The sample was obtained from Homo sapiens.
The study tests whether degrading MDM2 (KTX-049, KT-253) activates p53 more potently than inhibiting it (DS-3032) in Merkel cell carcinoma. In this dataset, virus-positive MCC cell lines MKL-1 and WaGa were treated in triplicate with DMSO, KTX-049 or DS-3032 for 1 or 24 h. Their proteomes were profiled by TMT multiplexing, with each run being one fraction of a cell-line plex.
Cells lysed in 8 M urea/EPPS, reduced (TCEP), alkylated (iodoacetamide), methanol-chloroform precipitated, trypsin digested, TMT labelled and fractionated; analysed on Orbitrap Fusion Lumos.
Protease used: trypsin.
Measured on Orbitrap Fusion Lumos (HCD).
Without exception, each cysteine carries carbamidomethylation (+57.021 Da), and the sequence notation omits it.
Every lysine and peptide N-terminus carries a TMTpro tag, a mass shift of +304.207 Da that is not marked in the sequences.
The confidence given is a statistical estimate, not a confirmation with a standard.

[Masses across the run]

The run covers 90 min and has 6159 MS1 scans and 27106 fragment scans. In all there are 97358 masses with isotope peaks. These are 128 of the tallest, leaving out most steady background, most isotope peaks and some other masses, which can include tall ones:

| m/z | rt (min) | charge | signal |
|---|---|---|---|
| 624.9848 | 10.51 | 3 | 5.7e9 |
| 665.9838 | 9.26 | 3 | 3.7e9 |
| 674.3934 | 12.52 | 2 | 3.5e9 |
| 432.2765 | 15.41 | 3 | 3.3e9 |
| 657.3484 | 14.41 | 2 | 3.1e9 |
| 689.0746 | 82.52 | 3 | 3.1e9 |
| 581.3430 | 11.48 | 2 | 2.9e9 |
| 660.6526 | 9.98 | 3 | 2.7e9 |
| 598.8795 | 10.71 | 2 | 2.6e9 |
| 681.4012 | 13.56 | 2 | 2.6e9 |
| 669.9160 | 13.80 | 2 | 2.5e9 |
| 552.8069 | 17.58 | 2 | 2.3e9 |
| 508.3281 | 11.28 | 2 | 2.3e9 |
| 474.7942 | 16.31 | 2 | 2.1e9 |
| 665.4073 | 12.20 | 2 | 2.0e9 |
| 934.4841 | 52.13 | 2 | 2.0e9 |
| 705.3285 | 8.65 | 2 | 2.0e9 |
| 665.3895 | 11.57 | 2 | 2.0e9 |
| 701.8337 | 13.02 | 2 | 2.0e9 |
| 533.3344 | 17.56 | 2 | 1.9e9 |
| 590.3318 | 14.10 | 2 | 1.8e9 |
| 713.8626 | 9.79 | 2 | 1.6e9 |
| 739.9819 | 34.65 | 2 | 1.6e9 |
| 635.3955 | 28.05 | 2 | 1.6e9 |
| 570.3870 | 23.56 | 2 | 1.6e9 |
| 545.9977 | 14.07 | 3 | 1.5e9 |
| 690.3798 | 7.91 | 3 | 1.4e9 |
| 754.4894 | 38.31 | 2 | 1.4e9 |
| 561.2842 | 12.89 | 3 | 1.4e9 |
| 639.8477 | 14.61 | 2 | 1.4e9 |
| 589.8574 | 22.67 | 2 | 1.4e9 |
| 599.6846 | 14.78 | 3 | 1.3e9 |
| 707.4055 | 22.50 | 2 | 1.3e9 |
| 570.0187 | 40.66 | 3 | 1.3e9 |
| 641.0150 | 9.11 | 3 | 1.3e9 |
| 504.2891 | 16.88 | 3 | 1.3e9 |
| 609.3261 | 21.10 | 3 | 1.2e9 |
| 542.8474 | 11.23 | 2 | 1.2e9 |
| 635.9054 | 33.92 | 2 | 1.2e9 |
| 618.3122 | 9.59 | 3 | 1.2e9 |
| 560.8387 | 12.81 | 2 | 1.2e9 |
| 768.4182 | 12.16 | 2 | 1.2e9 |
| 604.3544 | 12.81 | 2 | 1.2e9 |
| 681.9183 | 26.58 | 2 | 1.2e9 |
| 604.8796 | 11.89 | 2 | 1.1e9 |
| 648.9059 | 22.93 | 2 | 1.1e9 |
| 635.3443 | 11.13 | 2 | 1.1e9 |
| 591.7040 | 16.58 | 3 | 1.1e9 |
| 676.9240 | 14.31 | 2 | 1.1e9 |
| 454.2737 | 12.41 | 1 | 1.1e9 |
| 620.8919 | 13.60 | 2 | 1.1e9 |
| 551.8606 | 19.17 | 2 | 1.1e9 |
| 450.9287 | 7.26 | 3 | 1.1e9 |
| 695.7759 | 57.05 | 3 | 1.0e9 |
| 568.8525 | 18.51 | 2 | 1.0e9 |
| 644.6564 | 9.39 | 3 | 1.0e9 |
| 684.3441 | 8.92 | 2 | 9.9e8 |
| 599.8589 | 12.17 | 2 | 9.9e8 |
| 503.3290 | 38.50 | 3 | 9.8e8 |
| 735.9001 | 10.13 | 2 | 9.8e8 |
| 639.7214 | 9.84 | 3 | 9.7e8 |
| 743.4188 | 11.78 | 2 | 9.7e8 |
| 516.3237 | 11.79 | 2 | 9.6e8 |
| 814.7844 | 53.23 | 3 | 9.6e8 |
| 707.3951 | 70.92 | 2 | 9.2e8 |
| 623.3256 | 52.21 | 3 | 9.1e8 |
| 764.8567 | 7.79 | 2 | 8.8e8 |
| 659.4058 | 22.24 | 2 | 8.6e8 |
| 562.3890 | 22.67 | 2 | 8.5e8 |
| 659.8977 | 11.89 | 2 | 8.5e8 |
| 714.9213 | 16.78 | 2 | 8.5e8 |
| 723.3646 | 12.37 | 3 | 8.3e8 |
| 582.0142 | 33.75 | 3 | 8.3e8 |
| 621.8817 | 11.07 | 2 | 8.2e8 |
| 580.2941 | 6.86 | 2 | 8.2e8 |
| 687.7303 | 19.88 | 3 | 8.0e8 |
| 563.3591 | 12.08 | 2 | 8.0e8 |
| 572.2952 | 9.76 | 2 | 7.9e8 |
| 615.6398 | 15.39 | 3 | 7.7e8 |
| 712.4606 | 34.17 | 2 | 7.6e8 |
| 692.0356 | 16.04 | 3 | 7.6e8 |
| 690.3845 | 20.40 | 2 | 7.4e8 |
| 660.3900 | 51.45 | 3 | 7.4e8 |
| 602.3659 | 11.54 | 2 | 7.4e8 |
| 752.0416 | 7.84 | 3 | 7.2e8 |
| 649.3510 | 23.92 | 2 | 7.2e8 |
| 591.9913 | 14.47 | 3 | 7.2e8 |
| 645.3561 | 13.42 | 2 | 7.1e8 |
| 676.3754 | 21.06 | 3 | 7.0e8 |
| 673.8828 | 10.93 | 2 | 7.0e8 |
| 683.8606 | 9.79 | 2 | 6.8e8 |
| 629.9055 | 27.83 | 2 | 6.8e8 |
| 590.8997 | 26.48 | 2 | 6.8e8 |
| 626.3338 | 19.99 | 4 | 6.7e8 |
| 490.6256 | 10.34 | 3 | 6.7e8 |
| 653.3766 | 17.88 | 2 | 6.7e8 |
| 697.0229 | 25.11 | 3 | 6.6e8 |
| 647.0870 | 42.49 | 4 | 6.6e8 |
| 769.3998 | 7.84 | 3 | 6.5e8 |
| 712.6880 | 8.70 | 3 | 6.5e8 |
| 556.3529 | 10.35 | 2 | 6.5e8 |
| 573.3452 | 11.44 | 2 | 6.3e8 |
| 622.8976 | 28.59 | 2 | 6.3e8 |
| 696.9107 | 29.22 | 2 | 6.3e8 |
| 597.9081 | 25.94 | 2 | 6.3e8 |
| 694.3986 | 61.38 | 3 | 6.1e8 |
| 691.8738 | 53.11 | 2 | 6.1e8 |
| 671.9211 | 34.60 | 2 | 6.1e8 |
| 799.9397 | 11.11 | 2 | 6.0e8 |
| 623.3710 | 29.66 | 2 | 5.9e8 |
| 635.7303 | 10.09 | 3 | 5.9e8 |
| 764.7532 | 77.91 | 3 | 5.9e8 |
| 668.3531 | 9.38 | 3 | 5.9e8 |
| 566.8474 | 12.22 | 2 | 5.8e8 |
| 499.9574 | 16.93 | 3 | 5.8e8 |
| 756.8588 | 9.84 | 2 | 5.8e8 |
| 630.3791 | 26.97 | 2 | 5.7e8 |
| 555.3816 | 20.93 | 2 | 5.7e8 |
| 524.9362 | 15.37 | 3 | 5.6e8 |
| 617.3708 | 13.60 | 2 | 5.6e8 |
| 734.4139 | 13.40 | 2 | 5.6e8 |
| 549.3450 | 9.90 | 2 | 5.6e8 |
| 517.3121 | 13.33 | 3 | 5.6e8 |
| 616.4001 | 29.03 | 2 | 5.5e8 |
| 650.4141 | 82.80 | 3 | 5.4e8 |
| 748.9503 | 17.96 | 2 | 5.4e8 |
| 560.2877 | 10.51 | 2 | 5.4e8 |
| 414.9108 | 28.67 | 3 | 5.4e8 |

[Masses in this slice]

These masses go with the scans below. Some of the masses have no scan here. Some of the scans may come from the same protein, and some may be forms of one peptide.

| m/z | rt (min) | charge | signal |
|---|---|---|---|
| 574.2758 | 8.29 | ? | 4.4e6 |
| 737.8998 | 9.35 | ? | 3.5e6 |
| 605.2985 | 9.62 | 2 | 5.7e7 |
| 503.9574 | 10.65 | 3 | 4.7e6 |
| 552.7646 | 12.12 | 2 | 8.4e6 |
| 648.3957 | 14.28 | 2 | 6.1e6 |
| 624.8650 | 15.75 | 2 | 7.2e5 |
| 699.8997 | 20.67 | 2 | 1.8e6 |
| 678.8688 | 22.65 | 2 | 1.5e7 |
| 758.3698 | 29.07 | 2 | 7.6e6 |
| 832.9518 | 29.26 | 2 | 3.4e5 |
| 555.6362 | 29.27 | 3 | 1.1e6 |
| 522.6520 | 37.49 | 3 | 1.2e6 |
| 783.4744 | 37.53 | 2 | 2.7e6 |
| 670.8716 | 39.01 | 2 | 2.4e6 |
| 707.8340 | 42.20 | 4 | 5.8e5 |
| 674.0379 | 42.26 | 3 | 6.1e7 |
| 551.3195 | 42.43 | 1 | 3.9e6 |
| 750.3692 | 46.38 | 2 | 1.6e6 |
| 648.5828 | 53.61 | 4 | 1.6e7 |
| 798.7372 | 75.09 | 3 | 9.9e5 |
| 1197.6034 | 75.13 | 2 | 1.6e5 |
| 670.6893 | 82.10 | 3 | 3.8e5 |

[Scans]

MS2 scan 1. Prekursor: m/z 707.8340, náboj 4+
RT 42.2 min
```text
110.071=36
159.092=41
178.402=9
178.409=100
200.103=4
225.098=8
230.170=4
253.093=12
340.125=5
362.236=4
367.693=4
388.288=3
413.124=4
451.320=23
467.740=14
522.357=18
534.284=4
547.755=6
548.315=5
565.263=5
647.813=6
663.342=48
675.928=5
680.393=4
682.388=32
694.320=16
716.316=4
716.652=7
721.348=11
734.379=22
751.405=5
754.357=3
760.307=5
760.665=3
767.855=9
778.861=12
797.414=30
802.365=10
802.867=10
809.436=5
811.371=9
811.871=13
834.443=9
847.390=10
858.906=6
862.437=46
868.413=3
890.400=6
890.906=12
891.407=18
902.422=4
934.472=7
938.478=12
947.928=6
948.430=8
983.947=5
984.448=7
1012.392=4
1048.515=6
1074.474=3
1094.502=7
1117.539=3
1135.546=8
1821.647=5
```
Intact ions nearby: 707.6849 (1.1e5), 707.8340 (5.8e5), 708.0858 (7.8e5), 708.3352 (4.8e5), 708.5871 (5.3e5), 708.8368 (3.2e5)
Assignment: GWDAQWSHDFSLCHDCAK (firm, 99%)
Protein: Histone-lysine N-methyltransferase 2A (KMT2A, Q03164)
Fragment matches:
* 110.071 = immonium H
* 159.092 = immonium W
* 200.103 = internal AQ
* 225.098 = internal SH
* 253.093 = internal HD
* 340.125 = internal SHD
* 362.236 = b1
* 413.124 = internal CHD
* 451.320 = y1
* 467.740 = y5^2+
* 522.357 = y2
* 547.755 = y6^2+
* 548.315 = b2
* 565.263 = y11^3+
* 647.813 = y8^2+
* 663.342 = b3
* 682.388 = y3
* 694.320 = b9^2+
* 716.316 = b15^3+
* 716.652 = b15^3+ isotope
* 721.348 = y9^2+
* 734.379 = b4
* 767.855 = b10^2+
* 778.861 = y10^2+
* 797.414 = y4
* 802.365 = b11-H2O^2+
* 802.867 = b11-H2O^2+ isotope
* 811.371 = b11^2+
* 811.871 = b11^2+ isotope
* 834.443 = a5
* 847.390 = y11^2+
* 858.906 = b12-H2O^2+
* 862.437 = b5
* 890.906 = y12^2+
* 891.407 = y12^2+ isotope
* 934.472 = y5
* 947.928 = b13^2+
* 948.430 = b13^2+ isotope
* 983.947 = y13^2+
* 984.448 = y13^2+ isotope
* 1048.515 = b6
* 1094.502 = y6
* 1117.539 = b7-H2O
* 1135.546 = b7

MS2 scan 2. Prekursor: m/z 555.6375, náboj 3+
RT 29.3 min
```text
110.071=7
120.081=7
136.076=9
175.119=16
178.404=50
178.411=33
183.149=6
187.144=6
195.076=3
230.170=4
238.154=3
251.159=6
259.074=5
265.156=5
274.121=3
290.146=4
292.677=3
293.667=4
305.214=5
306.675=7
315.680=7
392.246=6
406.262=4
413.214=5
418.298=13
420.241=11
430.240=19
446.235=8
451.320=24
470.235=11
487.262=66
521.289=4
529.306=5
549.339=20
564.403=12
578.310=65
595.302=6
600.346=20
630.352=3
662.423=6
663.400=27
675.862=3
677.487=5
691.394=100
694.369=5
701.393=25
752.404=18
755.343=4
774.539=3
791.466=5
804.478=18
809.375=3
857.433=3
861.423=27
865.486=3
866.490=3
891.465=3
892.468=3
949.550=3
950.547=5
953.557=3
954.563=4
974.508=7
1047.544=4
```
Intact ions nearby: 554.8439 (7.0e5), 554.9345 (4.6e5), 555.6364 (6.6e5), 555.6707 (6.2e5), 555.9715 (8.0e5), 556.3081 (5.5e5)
Assignment: N[+0.9840]TGIICTIGPASR (firm, 99%)
Protein: Pyruvate kinase PKM (PKM, P14618)
Fragment matches:
* 175.119 = y1
* 274.121 = internal IC
* 305.214 = tag ion
* 392.246 = a1
* 413.214 = y4-NH3
* 420.241 = b1
* 430.240 = y4
* 470.235 = y5-NH3
* 487.262 = y5
* 521.289 = b2
* 578.310 = b3
* 600.346 = y6
* 663.400 = a4
* 691.394 = b4
* 701.393 = y7
* 804.478 = b5
* 861.423 = y8
* 974.508 = y9
* 1047.544 = b7-H2O

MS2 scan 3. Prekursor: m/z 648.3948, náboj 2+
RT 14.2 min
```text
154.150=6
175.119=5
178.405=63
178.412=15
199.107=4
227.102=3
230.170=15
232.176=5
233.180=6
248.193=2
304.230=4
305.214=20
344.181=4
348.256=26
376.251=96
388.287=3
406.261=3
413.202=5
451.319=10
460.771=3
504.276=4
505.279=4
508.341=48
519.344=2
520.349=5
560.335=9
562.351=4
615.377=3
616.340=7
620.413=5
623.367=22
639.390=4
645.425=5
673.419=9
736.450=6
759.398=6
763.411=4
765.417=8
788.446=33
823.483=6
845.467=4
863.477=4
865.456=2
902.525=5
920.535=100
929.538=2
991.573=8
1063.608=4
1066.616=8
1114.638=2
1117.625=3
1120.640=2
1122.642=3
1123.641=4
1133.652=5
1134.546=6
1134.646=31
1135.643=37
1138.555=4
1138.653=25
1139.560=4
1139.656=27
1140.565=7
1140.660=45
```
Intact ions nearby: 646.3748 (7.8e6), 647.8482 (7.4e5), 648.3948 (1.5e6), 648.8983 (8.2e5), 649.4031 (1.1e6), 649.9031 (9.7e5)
Assignment: APSIDGK (firm, 99%)
Protein: Bromodomain-containing protein 8 (BRD8, Q9H0E9)
Fragment matches:
* 305.214 = tag ion
* 348.256 = a1
* 376.251 = b1
* 413.202 = internal PSID
* 451.319 = y1
* 460.771 = y6^2+
* 508.341 = y2
* 560.335 = b3
* 623.367 = y3
* 639.390 = p-H2O^2+
* 645.425 = a4
* 673.419 = b4
* 736.450 = y4
* 788.446 = b5
* 823.483 = y5
* 845.467 = b6
* 902.525 = y6-H2O
* 920.535 = y6

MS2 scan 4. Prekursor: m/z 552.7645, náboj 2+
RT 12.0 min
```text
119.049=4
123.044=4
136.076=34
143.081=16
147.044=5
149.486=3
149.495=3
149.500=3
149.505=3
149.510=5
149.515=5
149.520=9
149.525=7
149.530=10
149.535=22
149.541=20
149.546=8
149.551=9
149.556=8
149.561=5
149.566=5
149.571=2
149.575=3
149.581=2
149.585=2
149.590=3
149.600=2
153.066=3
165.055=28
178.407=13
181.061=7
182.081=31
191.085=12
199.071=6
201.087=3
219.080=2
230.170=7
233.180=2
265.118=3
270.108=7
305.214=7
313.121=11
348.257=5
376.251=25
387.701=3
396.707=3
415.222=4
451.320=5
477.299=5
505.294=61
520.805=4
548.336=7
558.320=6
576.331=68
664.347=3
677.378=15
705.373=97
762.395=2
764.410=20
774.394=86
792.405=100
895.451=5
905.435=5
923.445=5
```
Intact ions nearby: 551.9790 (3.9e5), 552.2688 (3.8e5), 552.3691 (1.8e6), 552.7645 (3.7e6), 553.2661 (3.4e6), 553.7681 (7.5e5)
Assignment: unknown

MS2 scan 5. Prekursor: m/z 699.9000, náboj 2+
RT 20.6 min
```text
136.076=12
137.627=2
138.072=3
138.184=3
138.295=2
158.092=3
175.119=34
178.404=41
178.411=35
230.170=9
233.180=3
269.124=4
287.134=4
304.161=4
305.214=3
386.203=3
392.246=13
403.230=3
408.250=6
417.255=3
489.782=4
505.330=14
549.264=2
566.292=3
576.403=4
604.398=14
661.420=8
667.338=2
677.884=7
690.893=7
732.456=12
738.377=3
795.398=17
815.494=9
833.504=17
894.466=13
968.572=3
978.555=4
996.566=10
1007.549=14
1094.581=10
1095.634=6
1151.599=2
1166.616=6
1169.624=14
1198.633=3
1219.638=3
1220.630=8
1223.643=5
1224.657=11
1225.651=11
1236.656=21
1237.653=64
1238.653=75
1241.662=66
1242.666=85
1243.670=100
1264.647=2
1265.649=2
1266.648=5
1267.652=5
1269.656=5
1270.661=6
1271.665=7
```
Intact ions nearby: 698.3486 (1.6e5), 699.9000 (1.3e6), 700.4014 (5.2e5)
Assignment: SLVGATYVER (firm, 99%)
Protein: Threonine synthase-like 1 (THNSL1, Q8IYQ7)
Fragment matches:
* 136.076 = immonium Y
* 158.092 = y1-NH3
* 175.119 = y1
* 287.134 = y2-NH3
* 304.161 = y2
* 305.214 = tag ion
* 386.203 = y3-NH3
* 392.246 = b1
* 403.230 = y3
* 505.330 = b2
* 549.264 = y4-NH3
* 566.292 = y4
* 576.403 = a3
* 604.398 = b3
* 661.420 = b4
* 667.338 = y5
* 690.893 = p-H2O^2+
* 732.456 = b5
* 738.377 = y6
* 795.398 = y7
* 815.494 = b6-H2O
* 833.504 = b6
* 894.466 = y8
* 968.572 = a7
* 978.555 = b7-H2O
* 996.566 = b7
* 1007.549 = y9
* 1095.634 = b8

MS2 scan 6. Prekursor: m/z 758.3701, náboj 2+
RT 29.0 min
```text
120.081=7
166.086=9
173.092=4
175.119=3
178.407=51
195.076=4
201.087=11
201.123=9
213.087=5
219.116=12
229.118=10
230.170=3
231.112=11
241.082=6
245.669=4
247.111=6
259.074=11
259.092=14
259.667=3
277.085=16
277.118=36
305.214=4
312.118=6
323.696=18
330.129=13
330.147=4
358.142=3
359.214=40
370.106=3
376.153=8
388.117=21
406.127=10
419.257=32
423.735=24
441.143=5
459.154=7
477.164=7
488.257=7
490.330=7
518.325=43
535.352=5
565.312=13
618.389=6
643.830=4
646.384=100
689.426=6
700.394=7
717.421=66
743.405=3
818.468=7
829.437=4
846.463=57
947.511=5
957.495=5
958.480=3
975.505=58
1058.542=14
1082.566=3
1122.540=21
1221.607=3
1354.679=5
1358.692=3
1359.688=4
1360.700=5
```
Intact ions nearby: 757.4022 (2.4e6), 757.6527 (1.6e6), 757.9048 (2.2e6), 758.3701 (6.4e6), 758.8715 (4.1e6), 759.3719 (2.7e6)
Assignment: NVQAEEM[+15.9949]VEF (firm, 99%)
Protein: ATP synthase F(1) complex subunit alpha, mitochondrial (ATP5F1A, P25705)
Fragment matches:
* 120.081 = immonium F
* 166.086 = y1
* 173.092 = internal AE-CO
* 201.087 = internal AE
* 201.123 = internal VE-CO
* 219.116 = internal M[+15.9949]V-CO
* 229.118 = internal VE
* 241.082 = internal EE-H2O
* 247.111 = internal M[+15.9949]V
* 259.074 = internal EM[+15.9949]-H2O
* 259.092 = internal EE
* 277.085 = internal EM[+15.9949]
* 277.118 = y2-H2O
* 305.214 = tag ion
* 312.118 = internal AEE-H2O
* 330.129 = internal AEE
* 358.142 = internal EM[+15.9949]V-H2O
* 376.153 = internal EM[+15.9949]V
* 388.117 = internal EEM[+15.9949]-H2O
* 406.127 = internal EEM[+15.9949]
* 419.257 = b1
* 477.164 = internal AEEM[+15.9949]
* 490.330 = a2
* 518.325 = b2
* 618.389 = a3
* 646.384 = b3
* 689.426 = a4
* 700.394 = b4-NH3
* 717.421 = b4
* 818.468 = a5
* 829.437 = b5-NH3
* 846.463 = b5
* 947.511 = a6
* 957.495 = b6-H2O
* 958.480 = b6-NH3
* 975.505 = b6
* 1058.542 = b7-CH4SO
* 1122.540 = b7
* 1221.607 = b8

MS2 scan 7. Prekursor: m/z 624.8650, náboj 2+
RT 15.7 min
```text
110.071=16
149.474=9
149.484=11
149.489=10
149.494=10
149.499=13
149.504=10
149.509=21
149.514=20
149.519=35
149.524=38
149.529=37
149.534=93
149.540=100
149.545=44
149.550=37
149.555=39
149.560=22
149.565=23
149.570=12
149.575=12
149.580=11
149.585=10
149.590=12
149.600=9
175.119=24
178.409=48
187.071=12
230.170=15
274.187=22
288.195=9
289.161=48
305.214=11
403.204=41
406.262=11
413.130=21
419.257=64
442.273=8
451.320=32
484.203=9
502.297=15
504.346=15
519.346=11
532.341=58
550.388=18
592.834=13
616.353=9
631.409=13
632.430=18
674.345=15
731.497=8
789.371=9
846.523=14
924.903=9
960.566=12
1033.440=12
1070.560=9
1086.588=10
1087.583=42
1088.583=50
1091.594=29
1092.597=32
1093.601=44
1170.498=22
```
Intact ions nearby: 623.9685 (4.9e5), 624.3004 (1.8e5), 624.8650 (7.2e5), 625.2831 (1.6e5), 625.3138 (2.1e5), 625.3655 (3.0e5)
Assignment: TLLVN[+0.9840]NNR (good, 90%)
Protein: U2 small nuclear ribonucleoprotein A' (SNRPA1, P09661)
Fragment matches:
* 175.119 = y1
* 289.161 = y2
* 305.214 = tag ion
* 403.204 = y3
* 406.262 = b1
* 519.346 = b2
* 616.353 = p-NH3^2+
* 632.430 = b3
* 731.497 = b4
* 846.523 = b5
* 960.566 = b6

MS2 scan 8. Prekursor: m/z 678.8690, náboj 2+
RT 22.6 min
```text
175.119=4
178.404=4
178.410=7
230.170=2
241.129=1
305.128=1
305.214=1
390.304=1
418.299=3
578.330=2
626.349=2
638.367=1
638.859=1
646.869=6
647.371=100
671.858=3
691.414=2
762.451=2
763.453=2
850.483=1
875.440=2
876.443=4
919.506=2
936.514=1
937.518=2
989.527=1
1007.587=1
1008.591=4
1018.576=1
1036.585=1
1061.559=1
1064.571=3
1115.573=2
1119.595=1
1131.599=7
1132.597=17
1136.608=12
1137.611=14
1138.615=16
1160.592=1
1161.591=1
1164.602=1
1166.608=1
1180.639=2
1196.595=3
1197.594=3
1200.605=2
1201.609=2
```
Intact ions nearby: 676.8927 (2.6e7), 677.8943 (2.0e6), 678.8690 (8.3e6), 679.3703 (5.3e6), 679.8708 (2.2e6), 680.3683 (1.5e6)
Assignment: LCLASSVM[+15.9949]R (good, 90%)
Protein: Bromodomain-containing protein 8 (BRD8, Q9H0E9)
Fragment matches:
* 175.119 = y1
* 305.128 = y2-NH3
* 305.214 = tag ion
* 390.304 = a1
* 418.299 = b1
* 578.330 = b2
* 646.869 = p-CH4SO^2+
* 691.414 = b3
* 762.451 = b4
* 875.440 = y8-CH4SO
* 936.514 = b6
* 1164.602 = b8-H2O

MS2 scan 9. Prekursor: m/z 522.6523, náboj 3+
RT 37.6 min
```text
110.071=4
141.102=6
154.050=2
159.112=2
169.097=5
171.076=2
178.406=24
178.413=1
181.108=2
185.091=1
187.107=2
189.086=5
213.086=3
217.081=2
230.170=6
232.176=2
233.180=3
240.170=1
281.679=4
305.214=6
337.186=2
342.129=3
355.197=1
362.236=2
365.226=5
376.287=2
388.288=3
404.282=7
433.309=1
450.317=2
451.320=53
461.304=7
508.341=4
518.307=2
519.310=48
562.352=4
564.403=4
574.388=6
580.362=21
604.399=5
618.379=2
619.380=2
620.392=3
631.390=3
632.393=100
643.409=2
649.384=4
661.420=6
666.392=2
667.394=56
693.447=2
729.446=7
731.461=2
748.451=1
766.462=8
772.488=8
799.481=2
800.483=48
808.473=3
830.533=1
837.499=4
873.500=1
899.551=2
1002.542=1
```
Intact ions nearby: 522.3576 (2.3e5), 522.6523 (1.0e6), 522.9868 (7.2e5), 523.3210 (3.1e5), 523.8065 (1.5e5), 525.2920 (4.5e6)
Assignment: VDLPAVSEK (firm, 99%)
Protein: Pyruvate kinase PKM (PKM, P14618)
Fragment matches:
* 141.102 = internal PA-CO
* 159.112 = internal VS-CO
* 169.097 = internal PA
* 187.107 = internal VS
* 189.086 = internal SE-CO
* 217.081 = internal SE
* 281.679 = y2-H2O^2+
* 305.214 = tag ion
* 355.197 = internal PAVS
* 376.287 = a1
* 404.282 = b1
* 433.309 = y1-H2O
* 451.320 = y1
* 519.310 = b2
* 562.352 = y2-H2O
* 580.362 = y2
* 604.399 = a3
* 632.393 = b3
* 649.384 = y3-H2O
* 667.394 = y3
* 729.446 = b4
* 748.451 = y4-H2O
* 766.462 = y4
* 772.488 = a5
* 800.483 = b5
* 837.499 = y5
* 899.551 = b6

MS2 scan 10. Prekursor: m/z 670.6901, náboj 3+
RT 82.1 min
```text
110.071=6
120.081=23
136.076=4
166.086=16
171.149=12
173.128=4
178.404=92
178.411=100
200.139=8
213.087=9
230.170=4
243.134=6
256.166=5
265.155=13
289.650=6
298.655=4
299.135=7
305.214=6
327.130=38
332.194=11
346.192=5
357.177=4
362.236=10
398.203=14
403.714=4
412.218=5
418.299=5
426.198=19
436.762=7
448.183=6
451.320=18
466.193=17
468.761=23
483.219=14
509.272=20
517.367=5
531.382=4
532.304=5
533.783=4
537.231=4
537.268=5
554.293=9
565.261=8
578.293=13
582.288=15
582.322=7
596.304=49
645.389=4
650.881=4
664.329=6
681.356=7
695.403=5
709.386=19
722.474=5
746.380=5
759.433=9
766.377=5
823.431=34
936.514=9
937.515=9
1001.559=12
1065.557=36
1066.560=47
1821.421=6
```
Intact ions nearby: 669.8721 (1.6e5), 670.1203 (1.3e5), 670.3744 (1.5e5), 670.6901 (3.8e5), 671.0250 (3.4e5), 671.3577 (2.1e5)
Assignment: GM[+15.9949]SLNLEPDNVGVVVF (firm, 99%)
Protein: ATP synthase F(1) complex subunit alpha, mitochondrial (ATP5F1A, P25705)
Fragment matches:
* 120.081 = immonium F
* 166.086 = y1
* 256.166 = internal VGV
* 265.155 = y2
* 305.214 = tag ion
* 327.130 = internal PDN
* 357.177 = internal NLE
* 362.236 = b1
* 426.198 = internal PDNV
* 483.219 = internal PDNVG
* 509.272 = b2
* 532.304 = b3-CH4SO
* 578.293 = b3-H2O
* 582.288 = internal PDNVGV
* 596.304 = b3
* 645.389 = b4-CH4SO
* 709.386 = b4
* 759.433 = b5-CH4SO
* 823.431 = b5
* 936.514 = b6
* 937.515 = b6 isotope
* 1001.559 = b7-CH4SO
* 1065.557 = b7
* 1066.560 = b7 isotope

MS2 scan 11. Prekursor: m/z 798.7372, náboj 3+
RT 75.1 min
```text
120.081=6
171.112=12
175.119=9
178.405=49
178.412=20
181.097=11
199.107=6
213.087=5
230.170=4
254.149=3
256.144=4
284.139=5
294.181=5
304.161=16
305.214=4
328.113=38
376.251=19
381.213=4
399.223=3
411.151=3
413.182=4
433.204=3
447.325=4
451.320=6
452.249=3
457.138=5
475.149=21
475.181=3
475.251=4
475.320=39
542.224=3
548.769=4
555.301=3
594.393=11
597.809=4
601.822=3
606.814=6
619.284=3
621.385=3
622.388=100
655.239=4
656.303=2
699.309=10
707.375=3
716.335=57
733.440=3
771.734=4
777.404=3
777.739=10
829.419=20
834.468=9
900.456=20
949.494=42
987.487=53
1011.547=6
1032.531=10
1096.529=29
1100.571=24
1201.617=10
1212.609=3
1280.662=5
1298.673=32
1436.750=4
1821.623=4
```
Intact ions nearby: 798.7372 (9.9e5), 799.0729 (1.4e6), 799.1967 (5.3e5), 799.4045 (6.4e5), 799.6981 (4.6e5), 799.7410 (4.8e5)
Assignment: AVFPDDM[+15.9949]PTLSALPWEER (firm, 99%)
Protein: Histone-lysine N-methyltransferase 2A (KMT2A, Q03164)
Fragment matches:
* 120.081 = immonium F
* 171.112 = internal PT-CO
* 175.119 = y1
* 181.097 = internal PT-H2O
* 199.107 = internal PT
* 213.087 = internal PD
* 256.144 = internal PW-CO
* 284.139 = internal PW
* 304.161 = y2
* 305.214 = tag ion
* 328.113 = internal PDD
* 376.251 = b1
* 399.223 = internal PTLS
* 413.182 = internal PWE
* 433.204 = y3
* 447.325 = a2
* 475.149 = internal PDDM[+15.9949]
* 475.181 = internal FPDD
* 475.320 = b2
* 542.224 = internal PWEE
* 594.393 = a3
* 619.284 = y4
* 622.388 = b3
* 699.309 = y5-NH3
* 716.335 = y5
* 777.404 = p-CH4SO^3+
* 829.419 = y6
* 834.468 = b5
* 900.456 = y7
* 949.494 = b6
* 987.487 = y8
* 1032.531 = b7-CH4SO
* 1096.529 = b7
* 1100.571 = y9
* 1201.617 = y10
* 1280.662 = y11-H2O
* 1298.673 = y11

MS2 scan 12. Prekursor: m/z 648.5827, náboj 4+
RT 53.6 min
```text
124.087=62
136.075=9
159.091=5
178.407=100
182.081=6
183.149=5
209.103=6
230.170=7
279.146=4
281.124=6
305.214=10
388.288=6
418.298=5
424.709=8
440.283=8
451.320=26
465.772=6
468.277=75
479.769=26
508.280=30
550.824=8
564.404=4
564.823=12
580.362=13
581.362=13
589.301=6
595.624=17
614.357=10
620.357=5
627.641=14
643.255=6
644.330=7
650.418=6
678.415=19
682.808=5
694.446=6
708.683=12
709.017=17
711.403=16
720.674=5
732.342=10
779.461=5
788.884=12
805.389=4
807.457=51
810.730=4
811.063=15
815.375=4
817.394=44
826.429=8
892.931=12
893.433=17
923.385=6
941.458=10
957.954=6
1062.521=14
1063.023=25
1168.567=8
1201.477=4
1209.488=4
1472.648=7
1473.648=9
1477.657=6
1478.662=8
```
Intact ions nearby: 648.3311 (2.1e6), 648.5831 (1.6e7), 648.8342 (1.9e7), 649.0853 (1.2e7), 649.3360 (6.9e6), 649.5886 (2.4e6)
Assignment: no peptide assigned

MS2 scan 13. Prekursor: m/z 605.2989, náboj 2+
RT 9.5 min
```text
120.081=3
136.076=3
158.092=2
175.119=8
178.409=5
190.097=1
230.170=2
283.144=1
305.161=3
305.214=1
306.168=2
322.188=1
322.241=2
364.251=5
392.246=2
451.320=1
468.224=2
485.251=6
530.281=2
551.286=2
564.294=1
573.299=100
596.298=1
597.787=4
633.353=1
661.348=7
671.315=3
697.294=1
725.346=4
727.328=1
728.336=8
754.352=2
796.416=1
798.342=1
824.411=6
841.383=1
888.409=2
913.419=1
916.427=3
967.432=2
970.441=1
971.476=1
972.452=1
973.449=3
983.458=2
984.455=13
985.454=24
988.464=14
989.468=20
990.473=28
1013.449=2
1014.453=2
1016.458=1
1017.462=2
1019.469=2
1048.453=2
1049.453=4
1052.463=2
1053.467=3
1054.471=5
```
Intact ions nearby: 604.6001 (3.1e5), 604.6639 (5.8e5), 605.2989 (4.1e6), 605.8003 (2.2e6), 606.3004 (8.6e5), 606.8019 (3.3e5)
Assignment: SM[+15.9949]GEYFR (good, 90%)
Protein: ATP synthase F(1) complex subunit alpha, mitochondrial (ATP5F1A, P25705)
Fragment matches:
* 120.081 = immonium F
* 136.076 = immonium Y
* 158.092 = y1-NH3
* 175.119 = y1
* 305.161 = y2-NH3
* 305.214 = tag ion
* 322.188 = y2
* 364.251 = a1
* 392.246 = b1
* 468.224 = y3-NH3
* 485.251 = y3
* 573.299 = p-CH4SO^2+
* 596.298 = b3
* 661.348 = b4-CH4SO
* 671.315 = y5
* 725.346 = b4
* 754.352 = y6-CH4SO
* 824.411 = b5-CH4SO
* 888.409 = b5
* 971.476 = b6-CH4SO
* 1017.462 = b6-H2O

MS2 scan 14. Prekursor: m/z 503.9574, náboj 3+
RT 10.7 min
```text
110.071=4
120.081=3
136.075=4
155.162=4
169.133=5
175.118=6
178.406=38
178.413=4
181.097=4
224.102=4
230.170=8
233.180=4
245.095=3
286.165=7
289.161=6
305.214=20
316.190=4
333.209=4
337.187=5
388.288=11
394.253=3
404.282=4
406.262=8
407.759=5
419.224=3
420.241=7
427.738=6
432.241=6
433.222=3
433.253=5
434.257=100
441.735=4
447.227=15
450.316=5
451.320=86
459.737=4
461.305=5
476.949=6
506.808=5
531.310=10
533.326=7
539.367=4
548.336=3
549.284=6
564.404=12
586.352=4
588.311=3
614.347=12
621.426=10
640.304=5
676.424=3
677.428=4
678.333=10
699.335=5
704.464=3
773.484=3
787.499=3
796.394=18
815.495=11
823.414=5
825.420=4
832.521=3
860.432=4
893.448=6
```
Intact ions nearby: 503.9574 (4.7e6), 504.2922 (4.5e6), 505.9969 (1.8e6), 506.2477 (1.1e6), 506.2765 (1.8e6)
Assignment: EPM[+15.9949]QT[-18.0106]GIK (good, 90%)
Protein: ATP synthase F(1) complex subunit alpha, mitochondrial (ATP5F1A, P25705)
Fragment matches:
* 245.095 = internal PM[+15.9949]
* 305.214 = tag ion
* 406.262 = a1
* 407.759 = y5-H2O^2+
* 434.257 = b1
* 451.320 = y1
* 531.310 = b2
* 564.404 = y2
* 614.347 = b3-CH4SO
* 621.426 = y3
* 704.464 = y4
* 815.495 = y5-NH3
* 832.521 = y5

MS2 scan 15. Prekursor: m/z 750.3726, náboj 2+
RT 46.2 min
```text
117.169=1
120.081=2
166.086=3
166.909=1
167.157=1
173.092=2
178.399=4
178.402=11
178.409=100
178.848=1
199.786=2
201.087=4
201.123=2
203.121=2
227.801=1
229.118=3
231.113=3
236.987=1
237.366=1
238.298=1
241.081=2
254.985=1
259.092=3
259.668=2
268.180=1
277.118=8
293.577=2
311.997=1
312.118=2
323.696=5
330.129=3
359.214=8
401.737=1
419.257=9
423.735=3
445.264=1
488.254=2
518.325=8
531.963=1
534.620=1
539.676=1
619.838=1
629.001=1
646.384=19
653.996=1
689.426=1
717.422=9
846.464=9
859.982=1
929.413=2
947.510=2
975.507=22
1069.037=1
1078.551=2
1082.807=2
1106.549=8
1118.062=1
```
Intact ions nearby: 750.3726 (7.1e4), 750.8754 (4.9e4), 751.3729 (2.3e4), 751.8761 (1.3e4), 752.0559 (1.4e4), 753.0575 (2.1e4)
Relative to scan 6, this peptide measures about 15.99 Da lighter. Recurring here: scan 6's b1, b2, b3, b4, b5, b6 and y1. Moved by the same mass: that scan's b7 to 1106.549.
Assignment: NVQAEEMVEF (firm, 99%)
Protein: ATP synthase F(1) complex subunit alpha, mitochondrial (ATP5F1A, P25705)
Fragment matches:
* 120.081 = immonium F
* 166.086 = y1
* 277.118 = y2-H2O
* 312.118 = internal AEE-H2O
* 330.129 = internal AEE
* 419.257 = b1
* 518.325 = b2
* 646.384 = b3
* 689.426 = a4
* 717.422 = b4
* 846.464 = b5
* 947.510 = a6
* 975.507 = b6
* 1078.551 = a7
* 1106.549 = b7

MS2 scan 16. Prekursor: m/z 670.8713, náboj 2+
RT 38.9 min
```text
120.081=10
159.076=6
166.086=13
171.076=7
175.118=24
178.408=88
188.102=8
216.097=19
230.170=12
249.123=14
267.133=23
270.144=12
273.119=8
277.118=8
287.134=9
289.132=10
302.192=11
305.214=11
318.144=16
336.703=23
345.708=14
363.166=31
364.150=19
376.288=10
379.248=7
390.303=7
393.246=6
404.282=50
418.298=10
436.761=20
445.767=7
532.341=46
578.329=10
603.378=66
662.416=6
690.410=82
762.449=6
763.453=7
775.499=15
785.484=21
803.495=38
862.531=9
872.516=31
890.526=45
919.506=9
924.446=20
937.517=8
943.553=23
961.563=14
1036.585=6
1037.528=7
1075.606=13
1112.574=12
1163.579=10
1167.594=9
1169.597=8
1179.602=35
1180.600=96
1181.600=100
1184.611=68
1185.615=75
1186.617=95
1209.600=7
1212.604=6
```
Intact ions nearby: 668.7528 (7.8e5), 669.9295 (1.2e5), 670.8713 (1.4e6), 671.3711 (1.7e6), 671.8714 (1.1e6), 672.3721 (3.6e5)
Relative to scan 8, this peptide measures about 16.00 Da lighter. Shared peaks include that scan's b1, b2, b4 and y1.
Assignment: LCLASSVMR (good, 90%)
Protein: Bromodomain-containing protein 8 (BRD8, Q9H0E9)
Fragment matches:
* 175.118 = y1
* 289.132 = y2-NH3
* 305.214 = tag ion
* 390.303 = a1
* 418.298 = b1
* 578.329 = b2
* 762.449 = b4

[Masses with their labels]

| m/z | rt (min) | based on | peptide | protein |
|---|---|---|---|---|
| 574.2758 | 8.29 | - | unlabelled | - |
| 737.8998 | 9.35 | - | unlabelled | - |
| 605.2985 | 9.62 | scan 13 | SM[+15.9949]GEYFR | ATP5F1A |
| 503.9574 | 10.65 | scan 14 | EPM[+15.9949]QT[-18.0106]GIK | ATP5F1A |
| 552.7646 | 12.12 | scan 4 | unlabelled | - |
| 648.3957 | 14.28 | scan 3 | APSIDGK | BRD8 |
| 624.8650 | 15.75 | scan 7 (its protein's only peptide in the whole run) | TLLVN[+0.9840]NNR | SNRPA1 (rests on one peptide) |
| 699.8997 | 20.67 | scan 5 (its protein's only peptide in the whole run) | SLVGATYVER | THNSL1 (rests on one peptide) |
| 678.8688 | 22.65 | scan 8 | LCLASSVM[+15.9949]R | BRD8 |
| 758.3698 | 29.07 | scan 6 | NVQAEEM[+15.9949]VEF | ATP5F1A |
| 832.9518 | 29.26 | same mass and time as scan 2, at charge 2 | N[+0.9840]TGIICTIGPASR | PKM |
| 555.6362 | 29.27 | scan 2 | N[+0.9840]TGIICTIGPASR | PKM |
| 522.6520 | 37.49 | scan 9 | VDLPAVSEK | PKM |
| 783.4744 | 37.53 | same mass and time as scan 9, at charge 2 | VDLPAVSEK | PKM |
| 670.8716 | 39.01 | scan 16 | LCLASSVMR | BRD8 |
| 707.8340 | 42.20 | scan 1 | GWDAQWSHDFSLCHDCAK | KMT2A |
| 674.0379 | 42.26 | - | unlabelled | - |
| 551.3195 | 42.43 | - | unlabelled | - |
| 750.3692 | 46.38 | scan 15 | NVQAEEMVEF | ATP5F1A |
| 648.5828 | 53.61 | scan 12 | unlabelled | - |
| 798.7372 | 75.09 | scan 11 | AVFPDDM[+15.9949]PTLSALPWEER | KMT2A |
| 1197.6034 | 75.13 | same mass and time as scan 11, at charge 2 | AVFPDDM[+15.9949]PTLSALPWEER | KMT2A |
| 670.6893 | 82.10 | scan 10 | GM[+15.9949]SLNLEPDNVGVVVF | ATP5F1A |

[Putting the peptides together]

- Scans 1 and 11: 2 peptides of Histone-lysine N-methyltransferase 2A (KMT2A, Q03164). These scans cover residues 1084-1101 and 1544-1561 of its 3969 residues.
- Scans 2 and 9: 2 peptides of Pyruvate kinase PKM (PKM, P14618). These scans cover residues 44-56 and 216-224 of its 531 residues.
- Scans 3, 8 and 16: 2 peptides of Bromodomain-containing protein 8 (BRD8, Q9H0E9). These scans cover residues 25-33 and 385-391 of its 1235 residues.
- Scans 6, 10, 13, 14 and 15: 4 peptides of ATP synthase F(1) complex subunit alpha, mitochondrial (ATP5F1A, P25705). These scans cover residues 89-98, 104-119, 187-194 and 295-301 of its 553 residues.